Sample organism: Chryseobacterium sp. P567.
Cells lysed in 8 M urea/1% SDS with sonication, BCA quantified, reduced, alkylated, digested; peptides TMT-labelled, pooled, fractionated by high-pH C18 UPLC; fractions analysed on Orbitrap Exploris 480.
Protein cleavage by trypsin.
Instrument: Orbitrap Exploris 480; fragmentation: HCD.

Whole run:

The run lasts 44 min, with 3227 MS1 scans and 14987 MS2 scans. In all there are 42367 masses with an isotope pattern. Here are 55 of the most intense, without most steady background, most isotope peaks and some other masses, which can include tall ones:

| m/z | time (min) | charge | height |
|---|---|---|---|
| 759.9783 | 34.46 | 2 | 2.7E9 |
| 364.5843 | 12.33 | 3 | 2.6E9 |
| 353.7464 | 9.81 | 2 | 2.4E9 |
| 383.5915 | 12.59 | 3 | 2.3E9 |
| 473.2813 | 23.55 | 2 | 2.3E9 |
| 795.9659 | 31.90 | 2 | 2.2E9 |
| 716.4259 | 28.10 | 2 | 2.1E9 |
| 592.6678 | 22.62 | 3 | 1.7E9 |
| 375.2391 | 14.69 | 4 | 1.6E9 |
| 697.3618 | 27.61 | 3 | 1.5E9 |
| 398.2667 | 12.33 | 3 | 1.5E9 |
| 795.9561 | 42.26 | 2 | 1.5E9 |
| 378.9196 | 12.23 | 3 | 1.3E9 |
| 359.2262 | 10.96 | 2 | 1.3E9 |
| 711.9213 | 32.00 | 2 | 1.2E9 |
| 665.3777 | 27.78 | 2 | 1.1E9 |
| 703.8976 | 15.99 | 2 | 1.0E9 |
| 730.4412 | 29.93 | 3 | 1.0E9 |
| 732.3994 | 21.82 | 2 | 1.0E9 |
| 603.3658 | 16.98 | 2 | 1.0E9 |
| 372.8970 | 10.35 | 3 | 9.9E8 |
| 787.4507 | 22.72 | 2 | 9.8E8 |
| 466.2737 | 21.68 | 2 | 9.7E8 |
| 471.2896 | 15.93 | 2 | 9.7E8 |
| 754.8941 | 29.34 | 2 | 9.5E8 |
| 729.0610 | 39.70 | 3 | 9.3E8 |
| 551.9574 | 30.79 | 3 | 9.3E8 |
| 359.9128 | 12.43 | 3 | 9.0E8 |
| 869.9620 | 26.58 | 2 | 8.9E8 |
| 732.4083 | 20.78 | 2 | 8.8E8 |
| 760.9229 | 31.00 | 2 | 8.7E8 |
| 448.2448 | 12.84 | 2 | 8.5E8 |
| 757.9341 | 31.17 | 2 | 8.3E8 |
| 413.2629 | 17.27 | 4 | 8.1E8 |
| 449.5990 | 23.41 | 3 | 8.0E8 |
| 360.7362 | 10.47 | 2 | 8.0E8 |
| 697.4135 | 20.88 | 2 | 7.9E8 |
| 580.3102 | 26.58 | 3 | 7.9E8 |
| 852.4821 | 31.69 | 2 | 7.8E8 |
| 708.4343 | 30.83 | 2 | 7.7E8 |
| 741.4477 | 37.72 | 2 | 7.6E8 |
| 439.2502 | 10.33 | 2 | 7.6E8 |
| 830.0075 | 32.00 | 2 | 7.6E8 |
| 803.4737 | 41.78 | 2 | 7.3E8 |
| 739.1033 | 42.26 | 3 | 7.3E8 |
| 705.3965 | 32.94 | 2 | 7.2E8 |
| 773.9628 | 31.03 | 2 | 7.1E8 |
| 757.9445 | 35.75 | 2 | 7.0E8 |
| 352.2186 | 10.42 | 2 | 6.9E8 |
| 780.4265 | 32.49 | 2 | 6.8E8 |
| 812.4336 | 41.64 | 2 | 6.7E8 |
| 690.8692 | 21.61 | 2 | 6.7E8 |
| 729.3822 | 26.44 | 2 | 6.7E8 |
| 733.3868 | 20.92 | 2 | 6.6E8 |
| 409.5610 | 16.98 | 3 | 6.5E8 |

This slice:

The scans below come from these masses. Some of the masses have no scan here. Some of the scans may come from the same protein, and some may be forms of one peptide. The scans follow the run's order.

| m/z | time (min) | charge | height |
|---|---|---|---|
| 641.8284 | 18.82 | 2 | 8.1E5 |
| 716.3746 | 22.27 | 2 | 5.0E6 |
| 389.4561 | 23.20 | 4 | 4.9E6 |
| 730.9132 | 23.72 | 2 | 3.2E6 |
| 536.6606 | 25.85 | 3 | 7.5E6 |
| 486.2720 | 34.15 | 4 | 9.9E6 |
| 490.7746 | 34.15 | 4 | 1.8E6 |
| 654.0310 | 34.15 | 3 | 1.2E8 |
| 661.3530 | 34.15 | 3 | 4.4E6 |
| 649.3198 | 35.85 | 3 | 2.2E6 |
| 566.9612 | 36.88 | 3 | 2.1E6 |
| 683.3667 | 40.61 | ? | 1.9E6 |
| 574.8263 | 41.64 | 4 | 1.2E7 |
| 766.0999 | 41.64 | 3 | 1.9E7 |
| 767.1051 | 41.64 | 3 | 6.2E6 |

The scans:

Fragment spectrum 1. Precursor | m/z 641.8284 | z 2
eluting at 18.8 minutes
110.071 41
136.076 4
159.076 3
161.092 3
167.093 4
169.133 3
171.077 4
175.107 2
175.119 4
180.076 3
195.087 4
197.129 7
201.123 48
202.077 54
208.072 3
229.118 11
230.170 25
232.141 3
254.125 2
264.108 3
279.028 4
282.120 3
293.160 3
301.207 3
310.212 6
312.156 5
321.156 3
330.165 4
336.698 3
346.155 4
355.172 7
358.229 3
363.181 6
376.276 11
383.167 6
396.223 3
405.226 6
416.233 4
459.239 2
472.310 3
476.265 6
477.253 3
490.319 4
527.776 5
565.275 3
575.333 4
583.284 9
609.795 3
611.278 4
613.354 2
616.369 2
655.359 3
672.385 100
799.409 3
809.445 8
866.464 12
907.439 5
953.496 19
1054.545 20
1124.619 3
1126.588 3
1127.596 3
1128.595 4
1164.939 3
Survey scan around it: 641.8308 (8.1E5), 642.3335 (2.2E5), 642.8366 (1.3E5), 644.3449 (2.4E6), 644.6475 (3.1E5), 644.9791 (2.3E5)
Ranked matches:
1. DITSGHPVIMGR (fairly high, 90%)
From: Dihydrofolate reductase (EG352_18815, A0AAD1DWM1, Chryseobacterium indologenes)
Ion assignments: H immonium at 110.071, internal-GH-28 at 167.093, internal-PV-28 at 169.133, y1 at 175.119, internal-GH at 195.087, internal-PV at 197.129, a2 at 201.123, b2 at 229.118, y2 at 232.141, internal-SGH-18 at 264.108, internal-SGH at 282.120, internal-PVI at 310.212, b3-18 at 312.156, b3 at 330.165, y6^2+ at 336.698, y3-17 at 346.155, y3 at 363.181, internal-TSGH at 383.167, y7^2+ at 405.226, y4-17 at 459.239, y4 at 476.265, y9^2+ at 477.253, y10^2+ at 527.776, y5 at 575.333, a6 at 583.284, b6 at 611.278, y6-17 at 655.359, y6 at 672.385, y7 at 809.445, y8 at 866.464, y9 at 953.496, y10 at 1054.545

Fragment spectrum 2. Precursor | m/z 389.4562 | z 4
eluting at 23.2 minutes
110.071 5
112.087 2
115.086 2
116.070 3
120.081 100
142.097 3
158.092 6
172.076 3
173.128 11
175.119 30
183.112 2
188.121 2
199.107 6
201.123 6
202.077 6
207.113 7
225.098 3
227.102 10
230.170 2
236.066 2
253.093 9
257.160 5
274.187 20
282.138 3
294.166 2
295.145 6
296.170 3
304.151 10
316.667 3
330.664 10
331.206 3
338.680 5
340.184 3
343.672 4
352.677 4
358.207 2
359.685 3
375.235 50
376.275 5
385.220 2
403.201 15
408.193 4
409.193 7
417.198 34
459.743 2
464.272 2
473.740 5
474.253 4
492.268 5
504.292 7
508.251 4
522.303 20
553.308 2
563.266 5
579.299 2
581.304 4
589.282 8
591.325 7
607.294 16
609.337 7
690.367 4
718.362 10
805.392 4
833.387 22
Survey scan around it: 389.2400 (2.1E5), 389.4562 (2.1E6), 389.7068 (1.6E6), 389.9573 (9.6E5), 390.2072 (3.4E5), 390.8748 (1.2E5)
Ranked matches:
1. DHRPTPELSFTVR (high, 99%)
From: Phosphoglucomutase (AOB46_12755, A0A0N0IVM6, Chryseobacterium indologenes) (or a close relative)
Ion assignments: H immonium at 110.071, R-17 immonium at 112.087, F immonium at 120.081, y1-17 at 158.092, internal-LS-28 at 173.128, y1 at 175.119, internal-LS-18 at 183.112, y3^2+ at 188.121, internal-PT at 199.107, internal-LS at 201.123, a2 at 225.098, internal-PE at 227.102, b2 at 253.093, y2-17 at 257.160, y2 at 274.187, internal-HR at 294.166, b5-18^2+ at 295.145, b5^2+ at 304.151, internal-PEL at 340.184, b6-18^2+ at 343.672, b6^2+ at 352.677, y3-17 at 358.207, y3 at 375.235, b7-18^2+ at 408.193, b3 at 409.193, b7^2+ at 417.198, b8^2+ at 473.740, internal-HRPT at 492.268, y4-18 at 504.292, b9-18^2+ at 508.251, y4 at 522.303, a5 at 579.299, b5-18 at 589.282, y5-18 at 591.325, b5 at 607.294, y5 at 609.337, a7 at 805.392, b7 at 833.387

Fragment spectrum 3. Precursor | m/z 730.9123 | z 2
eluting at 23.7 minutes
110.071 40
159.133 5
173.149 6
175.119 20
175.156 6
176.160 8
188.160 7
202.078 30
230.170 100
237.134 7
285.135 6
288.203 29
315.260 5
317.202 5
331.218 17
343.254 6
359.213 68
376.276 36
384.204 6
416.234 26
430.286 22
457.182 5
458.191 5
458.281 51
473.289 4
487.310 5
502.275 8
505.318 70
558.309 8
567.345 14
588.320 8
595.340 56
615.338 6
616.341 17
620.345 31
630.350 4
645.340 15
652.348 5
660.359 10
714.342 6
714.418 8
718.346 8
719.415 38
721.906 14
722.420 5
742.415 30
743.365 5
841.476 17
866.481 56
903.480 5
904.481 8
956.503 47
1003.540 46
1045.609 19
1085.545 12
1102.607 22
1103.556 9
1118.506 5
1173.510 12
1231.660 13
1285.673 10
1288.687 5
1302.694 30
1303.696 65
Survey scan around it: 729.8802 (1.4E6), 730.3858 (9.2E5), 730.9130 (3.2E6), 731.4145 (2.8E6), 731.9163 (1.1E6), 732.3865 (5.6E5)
Ranked matches:
1. (tmt)-EVHFVDEK(tmt) (high, 99%)
From: LTA synthase family protein (EU348_05520, A0A411DK09, Chryseobacterium indologenes)
Ion assignments: H immonium at 110.071, whole tag at 230.170, internal-VH at 237.134, internal-HF at 285.135, a1 at 331.218, b1 at 359.213, y1 at 376.276, internal-VHF at 384.204, a2 at 430.286, b2 at 458.281, y2-18 at 487.310, y6^2+ at 502.275, y2 at 505.318, a3 at 567.345, b3 at 595.340, y3 at 620.345, a4 at 714.418, y4 at 719.415, prec-18^2+ at 721.906, b4 at 742.415, b5 at 841.476, y5 at 866.481, b6 at 956.503, y6 at 1003.540, b7 at 1085.545, y7 at 1102.607

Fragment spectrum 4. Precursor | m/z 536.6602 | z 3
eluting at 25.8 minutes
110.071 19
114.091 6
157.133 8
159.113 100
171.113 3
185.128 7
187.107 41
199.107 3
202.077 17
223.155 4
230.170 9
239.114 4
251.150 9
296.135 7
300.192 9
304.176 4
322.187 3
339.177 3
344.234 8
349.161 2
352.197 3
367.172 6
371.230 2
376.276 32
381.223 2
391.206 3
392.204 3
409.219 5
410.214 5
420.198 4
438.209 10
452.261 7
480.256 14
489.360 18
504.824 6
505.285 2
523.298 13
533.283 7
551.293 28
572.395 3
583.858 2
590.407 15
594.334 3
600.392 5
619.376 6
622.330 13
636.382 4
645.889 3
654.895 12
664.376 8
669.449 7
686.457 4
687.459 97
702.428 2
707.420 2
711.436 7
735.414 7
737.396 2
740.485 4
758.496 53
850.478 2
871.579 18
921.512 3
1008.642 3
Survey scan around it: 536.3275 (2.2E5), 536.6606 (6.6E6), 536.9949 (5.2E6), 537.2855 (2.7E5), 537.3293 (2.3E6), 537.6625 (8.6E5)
Ranked matches:
1. SVIAAGTHLAPTIK(tmt) (high, 99%)
From: Nucleotide sugar dehydrogenase (EU348_16750, A0A411DQT2, Chryseobacterium indologenes)
Ion assignments: H immonium at 110.071, internal-IA-28 at 157.133, a2 at 159.113, internal-PT-28 at 171.113, internal-IA at 185.128, b2 at 187.107, internal-PT at 199.107, internal-HL-28 at 223.155, whole tag at 230.170, internal-TH at 239.114, internal-HL at 251.150, internal-GTH at 296.135, b3 at 300.192, internal-HLA at 322.187, y4^2+ at 344.234, internal-THL at 352.197, internal-AGTH at 367.172, b4 at 371.230, y1 at 376.276, internal-GTHL at 409.219, b10-18^2+ at 452.261, y2 at 489.360, y7^2+ at 504.824, y3-18 at 572.395, y9^2+ at 583.858, y3 at 590.407, y10^2+ at 619.376, y11-18^2+ at 645.889, y11^2+ at 654.895, y4-18 at 669.449, y4 at 687.459, y12-18^2+ at 702.428, y12^2+ at 711.436, b8 at 737.396, y5-18 at 740.485, y5 at 758.496, b9 at 850.478, y6 at 871.579, b10 at 921.512, y7 at 1008.642

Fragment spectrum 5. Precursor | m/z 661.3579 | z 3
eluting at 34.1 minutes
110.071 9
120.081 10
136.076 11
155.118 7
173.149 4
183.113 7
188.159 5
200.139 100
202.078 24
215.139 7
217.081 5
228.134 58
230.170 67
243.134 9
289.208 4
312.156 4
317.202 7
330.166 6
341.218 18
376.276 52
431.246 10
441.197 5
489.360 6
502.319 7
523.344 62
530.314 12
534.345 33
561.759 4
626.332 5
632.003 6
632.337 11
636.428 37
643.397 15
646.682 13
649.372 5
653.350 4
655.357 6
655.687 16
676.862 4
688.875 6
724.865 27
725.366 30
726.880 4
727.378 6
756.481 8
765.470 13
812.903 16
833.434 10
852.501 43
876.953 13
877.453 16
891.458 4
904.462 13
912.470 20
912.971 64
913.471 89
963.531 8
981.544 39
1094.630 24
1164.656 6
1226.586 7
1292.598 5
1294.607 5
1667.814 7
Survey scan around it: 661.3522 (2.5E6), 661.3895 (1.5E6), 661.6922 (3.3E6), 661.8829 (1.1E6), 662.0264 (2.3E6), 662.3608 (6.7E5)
Ranked matches:
1. (tmt)-SNVLIYYTQDGTK(tmt) with a sodium ion in place of a proton (+21.982 Da) (unlocalised) (fairly high, 90%)
From: Phosphoglucomutase (AOB46_12755, A0A0N0IVM6, Chryseobacterium indologenes)
Ion assignments: Y immonium at 136.076, whole tag at 230.170, a1 at 289.208, b1 at 317.202, y1 at 376.276, b2 at 431.246, a3 at 502.319, b3 at 530.314, y3 at 534.345, b4 at 643.397, prec-18^3+ at 655.357, prec-17^3+ at 655.687, y10^2+ at 726.880, y10^2+ isotope at 727.378, b5 at 756.481, y12^2+ at 833.434, y8 at 1226.586

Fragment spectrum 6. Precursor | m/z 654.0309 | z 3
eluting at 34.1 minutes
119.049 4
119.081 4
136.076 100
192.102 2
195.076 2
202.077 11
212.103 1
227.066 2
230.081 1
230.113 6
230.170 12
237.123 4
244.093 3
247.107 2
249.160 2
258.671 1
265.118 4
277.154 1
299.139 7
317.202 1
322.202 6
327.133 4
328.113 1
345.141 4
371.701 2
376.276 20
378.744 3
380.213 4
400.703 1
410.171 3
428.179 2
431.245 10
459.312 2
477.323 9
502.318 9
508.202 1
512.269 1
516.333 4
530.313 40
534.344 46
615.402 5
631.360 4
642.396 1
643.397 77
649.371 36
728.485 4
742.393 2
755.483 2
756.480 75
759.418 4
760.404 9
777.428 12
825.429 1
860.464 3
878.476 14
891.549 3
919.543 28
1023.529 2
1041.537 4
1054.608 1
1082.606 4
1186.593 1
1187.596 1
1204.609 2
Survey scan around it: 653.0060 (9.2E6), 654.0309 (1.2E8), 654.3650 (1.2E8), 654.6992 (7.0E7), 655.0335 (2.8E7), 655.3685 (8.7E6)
Compared with scan 5, this peptide measures about 21.98 Da lighter. The peaks in common include that scan's b1, b2, b3, b4, b5, y1 and y3. Moved by the same mass: scan 5's y8 to 1204.609.
Ranked matches:
1. (tmt)-SNVLIYYTQDGTK(tmt) (high, 99%)
From: Phosphoglucomutase (AOB46_12755, A0A0N0IVM6, Chryseobacterium indologenes)
Ion assignments: Y immonium at 136.076, internal-TQ-18 at 212.103, internal-TQ at 230.113, whole tag at 230.170, internal-YT-28 at 237.123, internal-QD at 244.093, internal-YT-18 at 247.107, internal-IY-28 at 249.160, y3-18^2+ at 258.671, internal-YT at 265.118, internal-IY at 277.154, internal-YY-28 at 299.139, b1 at 317.202, internal-YY at 327.133, internal-TQD at 345.141, y1 at 376.276, y5-18^2+ at 380.213, internal-YYT-18 at 410.171, internal-YYT at 428.179, b2 at 431.245, y2-18 at 459.312, y2 at 477.323, a3 at 502.318, internal-YTQD at 508.202, y7-18^2+ at 512.269, y3-18 at 516.333, b3 at 530.313, y3 at 534.344, a4 at 615.402, y4-18 at 631.360, b4 at 643.397, y4 at 649.371, a5 at 728.485, b5 at 756.480, y5-18 at 759.418, y5-17 at 760.404, y5 at 777.428, y6-18 at 860.464, y6 at 878.476, a6 at 891.549, b6 at 919.543, y7-18 at 1023.529, y7 at 1041.537, a7 at 1054.608, b7 at 1082.606, y8-18 at 1186.593, y8-18 isotope at 1187.596, y8 at 1204.609

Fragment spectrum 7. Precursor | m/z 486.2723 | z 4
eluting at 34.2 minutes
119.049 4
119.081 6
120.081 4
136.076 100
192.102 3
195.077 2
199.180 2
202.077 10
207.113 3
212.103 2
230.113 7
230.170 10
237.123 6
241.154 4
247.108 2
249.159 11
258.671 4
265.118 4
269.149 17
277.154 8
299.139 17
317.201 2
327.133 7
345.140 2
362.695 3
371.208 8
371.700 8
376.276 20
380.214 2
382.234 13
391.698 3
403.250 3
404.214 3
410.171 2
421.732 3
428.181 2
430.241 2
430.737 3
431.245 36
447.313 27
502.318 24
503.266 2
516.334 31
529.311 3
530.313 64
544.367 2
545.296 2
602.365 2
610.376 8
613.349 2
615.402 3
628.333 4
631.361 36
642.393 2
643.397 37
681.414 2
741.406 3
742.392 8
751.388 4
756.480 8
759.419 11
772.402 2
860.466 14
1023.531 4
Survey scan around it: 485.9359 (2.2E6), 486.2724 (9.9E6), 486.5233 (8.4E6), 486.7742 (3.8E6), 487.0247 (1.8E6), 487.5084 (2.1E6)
Relative to scan 6, the neutral mass is about 18.01 Da lighter. Shared peaks include that scan's b1, b2, b3, b4, b5 and y1. Moved by the same mass: scan 6's y3 to 516.334, y4 to 631.361, y5 to 759.419, y6 to 860.466, y7 to 1023.531.
Ranked matches:
1. (tmt)-SNVLIYYTQDGT(-h2o)K(tmt) (low, 60%)
From: Phosphoglucomutase (AOB46_12755, A0A0N0IVM6, Chryseobacterium indologenes), if the peptide is right
Ion assignments: Y immonium at 136.076, internal-TQ-18 at 212.103, internal-TQ at 230.113, whole tag at 230.170, internal-YT-28 at 237.123, internal-YT-18 at 247.108, internal-IY-28 at 249.159, y3^2+ at 258.671, internal-YT at 265.118, internal-IY at 277.154, internal-YY-28 at 299.139, b1 at 317.201, internal-YY at 327.133, internal-TQD at 345.140, y5-18^2+ at 371.208, y5-17^2+ at 371.700, y1 at 376.276, y5^2+ at 380.214, a2 at 403.250, internal-YYT-18 at 410.171, y6-18^2+ at 421.732, internal-YYT at 428.181, y6^2+ at 430.737, b2 at 431.245, a3 at 502.318, y7-18^2+ at 503.266, y3 at 516.334, b3 at 530.313, y4-18 at 613.349, a4 at 615.402, y4 at 631.361, b4 at 643.397, y5-18 at 741.406, y5-17 at 742.392, b5 at 756.480, y5 at 759.419, y6 at 860.466, y7 at 1023.531

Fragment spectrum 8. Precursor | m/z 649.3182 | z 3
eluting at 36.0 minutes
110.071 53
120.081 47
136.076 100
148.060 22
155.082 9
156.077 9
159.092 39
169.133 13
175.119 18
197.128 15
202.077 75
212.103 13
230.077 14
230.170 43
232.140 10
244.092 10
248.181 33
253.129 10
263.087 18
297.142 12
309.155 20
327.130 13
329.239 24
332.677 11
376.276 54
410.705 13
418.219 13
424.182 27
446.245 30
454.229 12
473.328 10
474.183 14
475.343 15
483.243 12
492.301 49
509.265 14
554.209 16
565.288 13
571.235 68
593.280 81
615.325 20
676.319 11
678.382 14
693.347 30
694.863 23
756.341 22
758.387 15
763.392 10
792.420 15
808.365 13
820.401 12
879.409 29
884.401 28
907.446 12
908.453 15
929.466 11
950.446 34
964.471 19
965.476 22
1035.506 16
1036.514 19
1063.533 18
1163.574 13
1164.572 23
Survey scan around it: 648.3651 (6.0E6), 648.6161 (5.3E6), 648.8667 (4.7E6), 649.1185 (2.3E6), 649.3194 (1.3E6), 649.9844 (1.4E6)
Ranked matches:
1. (tmt)-VYWNDGAQIVPPNDE (high, 99%)
From: a variant or close relative of Phosphoglucomutase (AOB46_12755, A0A0N0IVM6, Chryseobacterium indologenes)
Ion assignments: Y immonium at 136.076, y1 at 148.060, W immonium at 159.092, whole tag at 230.170, internal-DGA at 244.092, y2 at 263.087, internal-PPN at 309.155, internal-PND at 327.130, b1 at 329.239, internal-PPND at 424.182, y4 at 474.183, b2 at 492.301, y5-17 at 554.209, y5 at 571.235, b3 at 678.382, b4 at 792.420, b5 at 907.446, b6 at 964.471, b6 isotope at 965.476, b7 at 1035.506, b7 isotope at 1036.514, b8 at 1163.574

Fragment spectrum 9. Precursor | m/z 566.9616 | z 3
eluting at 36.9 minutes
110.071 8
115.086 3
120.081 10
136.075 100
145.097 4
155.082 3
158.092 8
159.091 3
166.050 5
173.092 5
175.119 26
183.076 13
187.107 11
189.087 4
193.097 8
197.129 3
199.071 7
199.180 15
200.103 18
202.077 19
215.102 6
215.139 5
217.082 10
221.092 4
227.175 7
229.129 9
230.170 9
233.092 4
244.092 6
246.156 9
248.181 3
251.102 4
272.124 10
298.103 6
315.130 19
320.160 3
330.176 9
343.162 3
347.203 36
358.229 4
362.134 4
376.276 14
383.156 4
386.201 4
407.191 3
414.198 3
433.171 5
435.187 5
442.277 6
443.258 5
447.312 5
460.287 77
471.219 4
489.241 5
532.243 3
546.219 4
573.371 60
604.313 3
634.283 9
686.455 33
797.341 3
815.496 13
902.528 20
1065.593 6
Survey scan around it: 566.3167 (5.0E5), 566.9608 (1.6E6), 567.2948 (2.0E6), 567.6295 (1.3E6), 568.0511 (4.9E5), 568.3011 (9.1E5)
Ranked matches:
1. AQDVGYYSELILTAR (high, 99%)
From: Nucleotide sugar dehydrogenase (EU348_16750, A0A411DQT2, Chryseobacterium indologenes)
Ion assignments: Y immonium at 136.075, internal-TA-28 at 145.097, internal-TA-18 at 155.082, y1-17 at 158.092, internal-TA at 173.092, y1 at 175.119, b2-17 at 183.076, internal-DV-28 at 187.107, internal-SE-28 at 189.087, internal-GY-28 at 193.097, internal-LT-18 at 197.129, internal-SE-18 at 199.071, internal-LI-28 at 199.180, b2 at 200.103, internal-DV at 215.102, internal-LT at 215.139, internal-SE at 217.082, internal-GY at 221.092, internal-LI at 227.175, y2-17 at 229.129, internal-YS-18 at 233.092, internal-QD at 244.092, y2 at 246.156, internal-YS at 251.102, internal-DVG at 272.124, b3-17 at 298.103, b3 at 315.130, internal-VGY at 320.160, y3-17 at 330.176, internal-QDV at 343.162, y3 at 347.203, a4 at 386.201, b4 at 414.198, internal-DVGY at 435.187, y4-18 at 442.277, y4-17 at 443.258, y4 at 460.287, b5 at 471.219, y5 at 573.371, b6 at 634.283, y6 at 686.455, b7 at 797.341, y7 at 815.496, y8 at 902.528, y9 at 1065.593

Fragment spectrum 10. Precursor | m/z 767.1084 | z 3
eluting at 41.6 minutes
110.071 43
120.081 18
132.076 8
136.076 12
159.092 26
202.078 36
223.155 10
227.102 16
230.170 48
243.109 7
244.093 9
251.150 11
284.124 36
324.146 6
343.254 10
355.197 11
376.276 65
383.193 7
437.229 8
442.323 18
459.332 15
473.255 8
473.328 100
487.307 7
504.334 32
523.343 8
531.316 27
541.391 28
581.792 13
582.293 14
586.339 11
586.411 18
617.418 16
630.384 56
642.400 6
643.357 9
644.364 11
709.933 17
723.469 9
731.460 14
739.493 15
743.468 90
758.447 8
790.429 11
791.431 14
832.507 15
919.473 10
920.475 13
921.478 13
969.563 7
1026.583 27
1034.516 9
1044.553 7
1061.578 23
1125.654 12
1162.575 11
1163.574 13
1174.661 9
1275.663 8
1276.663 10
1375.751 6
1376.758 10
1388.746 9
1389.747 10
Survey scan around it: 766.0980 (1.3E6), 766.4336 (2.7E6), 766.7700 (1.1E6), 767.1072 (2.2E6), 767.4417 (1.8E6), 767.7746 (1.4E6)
Ranked matches:
1. (tmt)-NEIGFENQLLWHLPK(tmt) at M+3 (medium, 70%)
2. (tmt)-NEIGFEN(deam)QLLWHLPK(tmt) at M+2 (very low, 10%)
3. (tmt)-NEIGFENQ(deam)LLWHLPK(tmt) at M+2 (very low, 5%)
Deamidation and a 13C precursor both add about 1 Da.
From: Dihydrofolate reductase (EG352_18815, A0AAD1DWM1, Chryseobacterium indologenes)
Ion assignments for the first candidate: H immonium at 110.071, F immonium at 120.081, W immonium at 159.092, whole tag at 230.170, y1 at 376.276, internal-LWH at 437.229, b2 at 473.255, y2 at 473.328, b3 at 586.339, y3 at 586.411, b4 at 643.357, b4 isotope at 644.364, y4 at 723.469, b5 at 790.429, b5 isotope at 791.431, b6 at 919.473, b6 isotope at 920.475, b6 2nd isotope at 921.478

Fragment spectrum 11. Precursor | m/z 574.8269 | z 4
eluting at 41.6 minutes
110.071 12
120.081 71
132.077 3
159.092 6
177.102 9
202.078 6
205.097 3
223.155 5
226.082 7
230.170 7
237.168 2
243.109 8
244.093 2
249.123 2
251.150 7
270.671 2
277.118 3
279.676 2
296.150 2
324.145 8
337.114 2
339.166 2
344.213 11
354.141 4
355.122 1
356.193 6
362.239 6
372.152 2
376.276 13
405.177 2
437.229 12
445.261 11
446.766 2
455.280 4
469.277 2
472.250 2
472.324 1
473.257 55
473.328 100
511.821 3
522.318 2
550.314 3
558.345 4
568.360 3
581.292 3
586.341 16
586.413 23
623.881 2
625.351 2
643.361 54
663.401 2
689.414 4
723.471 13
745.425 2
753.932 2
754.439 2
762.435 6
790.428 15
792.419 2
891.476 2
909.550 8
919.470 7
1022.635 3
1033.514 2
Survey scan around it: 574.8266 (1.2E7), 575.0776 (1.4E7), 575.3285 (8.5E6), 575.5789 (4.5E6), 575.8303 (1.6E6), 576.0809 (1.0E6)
Ranked matches:
1. (tmt)-NEIGFENQLLWHLPK(tmt) (high, 99%)
From: Dihydrofolate reductase (EG352_18815, A0AAD1DWM1, Chryseobacterium indologenes)
Ion assignments: H immonium at 110.071, F immonium at 120.081, W immonium at 159.092, internal-GF-28 at 177.102, internal-GF at 205.097, internal-HL-28 at 223.155, internal-EN-18 at 226.082, whole tag at 230.170, y2^2+ at 237.168, internal-NQ at 243.109, internal-EN at 244.093, internal-FE-28 at 249.123, internal-HL at 251.150, internal-FE at 277.118, internal-WH-28 at 296.150, internal-WH at 324.145, b1 at 344.213, internal-ENQ-18 at 354.141, internal-NQL at 356.193, y4^2+ at 362.239, internal-ENQ at 372.152, y1 at 376.276, internal-LWH at 437.229, a2 at 445.261, y5-17^2+ at 446.766, y5^2+ at 455.280, internal-NQLL at 469.277, b2 at 473.257, y2 at 473.328, y6^2+ at 511.821, internal-LLWH at 550.314, a3 at 558.345, y7^2+ at 568.360, b3 at 586.341, y3 at 586.413, y8-17^2+ at 623.881, b4-18 at 625.351, b4 at 643.361, y9^2+ at 689.414, y4 at 723.471, y10-17^2+ at 745.425, y10^2+ at 753.932, y10^2+ isotope at 754.439, a5 at 762.435, b5 at 790.428, a6 at 891.476, y5 at 909.550, b6 at 919.470, y6 at 1022.635, b7 at 1033.514

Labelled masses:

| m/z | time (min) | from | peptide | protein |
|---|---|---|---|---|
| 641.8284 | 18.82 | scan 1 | DITSGHPVIMGR | Dihydrofolate reductase (A0AAD1DWM1) |
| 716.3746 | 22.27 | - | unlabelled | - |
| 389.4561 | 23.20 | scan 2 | DHRPTPELSFTVR | Phosphoglucomutase (A0A0N0IVM6) (or a close relative) |
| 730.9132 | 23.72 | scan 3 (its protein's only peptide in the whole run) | (tmt)-EVHFVDEK(tmt) | LTA synthase family protein (A0A411DK09) (rests on one peptide) |
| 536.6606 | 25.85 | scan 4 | SVIAAGTHLAPTIK(tmt) | Nucleotide sugar dehydrogenase (A0A411DQT2) |
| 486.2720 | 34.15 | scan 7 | (tmt)-SNVLIYYTQDGT(-h2o)K(tmt) (uncertain) | Phosphoglucomutase (A0A0N0IVM6), if the peptide is right |
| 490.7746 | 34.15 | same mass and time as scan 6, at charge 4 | (tmt)-SNVLIYYTQDGTK(tmt) | Phosphoglucomutase (A0A0N0IVM6) |
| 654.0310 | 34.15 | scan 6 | (tmt)-SNVLIYYTQDGTK(tmt) | Phosphoglucomutase (A0A0N0IVM6) |
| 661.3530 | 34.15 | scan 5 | (tmt)-SNVLIYYTQDGTK(tmt) plus a sodium ion in place of a proton (+21.982 Da), site not determined | Phosphoglucomutase (A0A0N0IVM6) |
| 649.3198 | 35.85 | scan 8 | (tmt)-VYWNDGAQIVPPNDE | a variant or close relative of Phosphoglucomutase (A0A0N0IVM6) |
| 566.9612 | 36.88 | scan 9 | AQDVGYYSELILTAR | Nucleotide sugar dehydrogenase (A0A411DQT2) |
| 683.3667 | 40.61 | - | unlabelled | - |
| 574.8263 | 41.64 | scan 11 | (tmt)-NEIGFENQLLWHLPK(tmt) | Dihydrofolate reductase (A0AAD1DWM1) |
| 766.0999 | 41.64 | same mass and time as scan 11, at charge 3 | (tmt)-NEIGFENQLLWHLPK(tmt) | Dihydrofolate reductase (A0AAD1DWM1) |
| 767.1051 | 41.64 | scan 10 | (tmt)-NEIGFENQLLWHLPK(tmt) at M+3 (uncertain) | Dihydrofolate reductase (A0AAD1DWM1) |

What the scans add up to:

- Scans 1, 10 and 11: 2 peptides of Dihydrofolate reductase (EG352_18815, A0AAD1DWM1, Chryseobacterium indologenes). These scans cover residues 12-26 and 33-44 of its 165 residues.
- Scans 2, 5, 6 and 8: 3 peptides of Phosphoglucomutase (AOB46_12755, A0A0N0IVM6, Chryseobacterium indologenes) or of its close relatives. Scan 7 may belong here too.
- Scans 4 and 9: 2 peptides of Nucleotide sugar dehydrogenase (EU348_16750, A0A411DQT2, Chryseobacterium indologenes). These scans cover residues 198-211 and 282-296 of its 431 residues.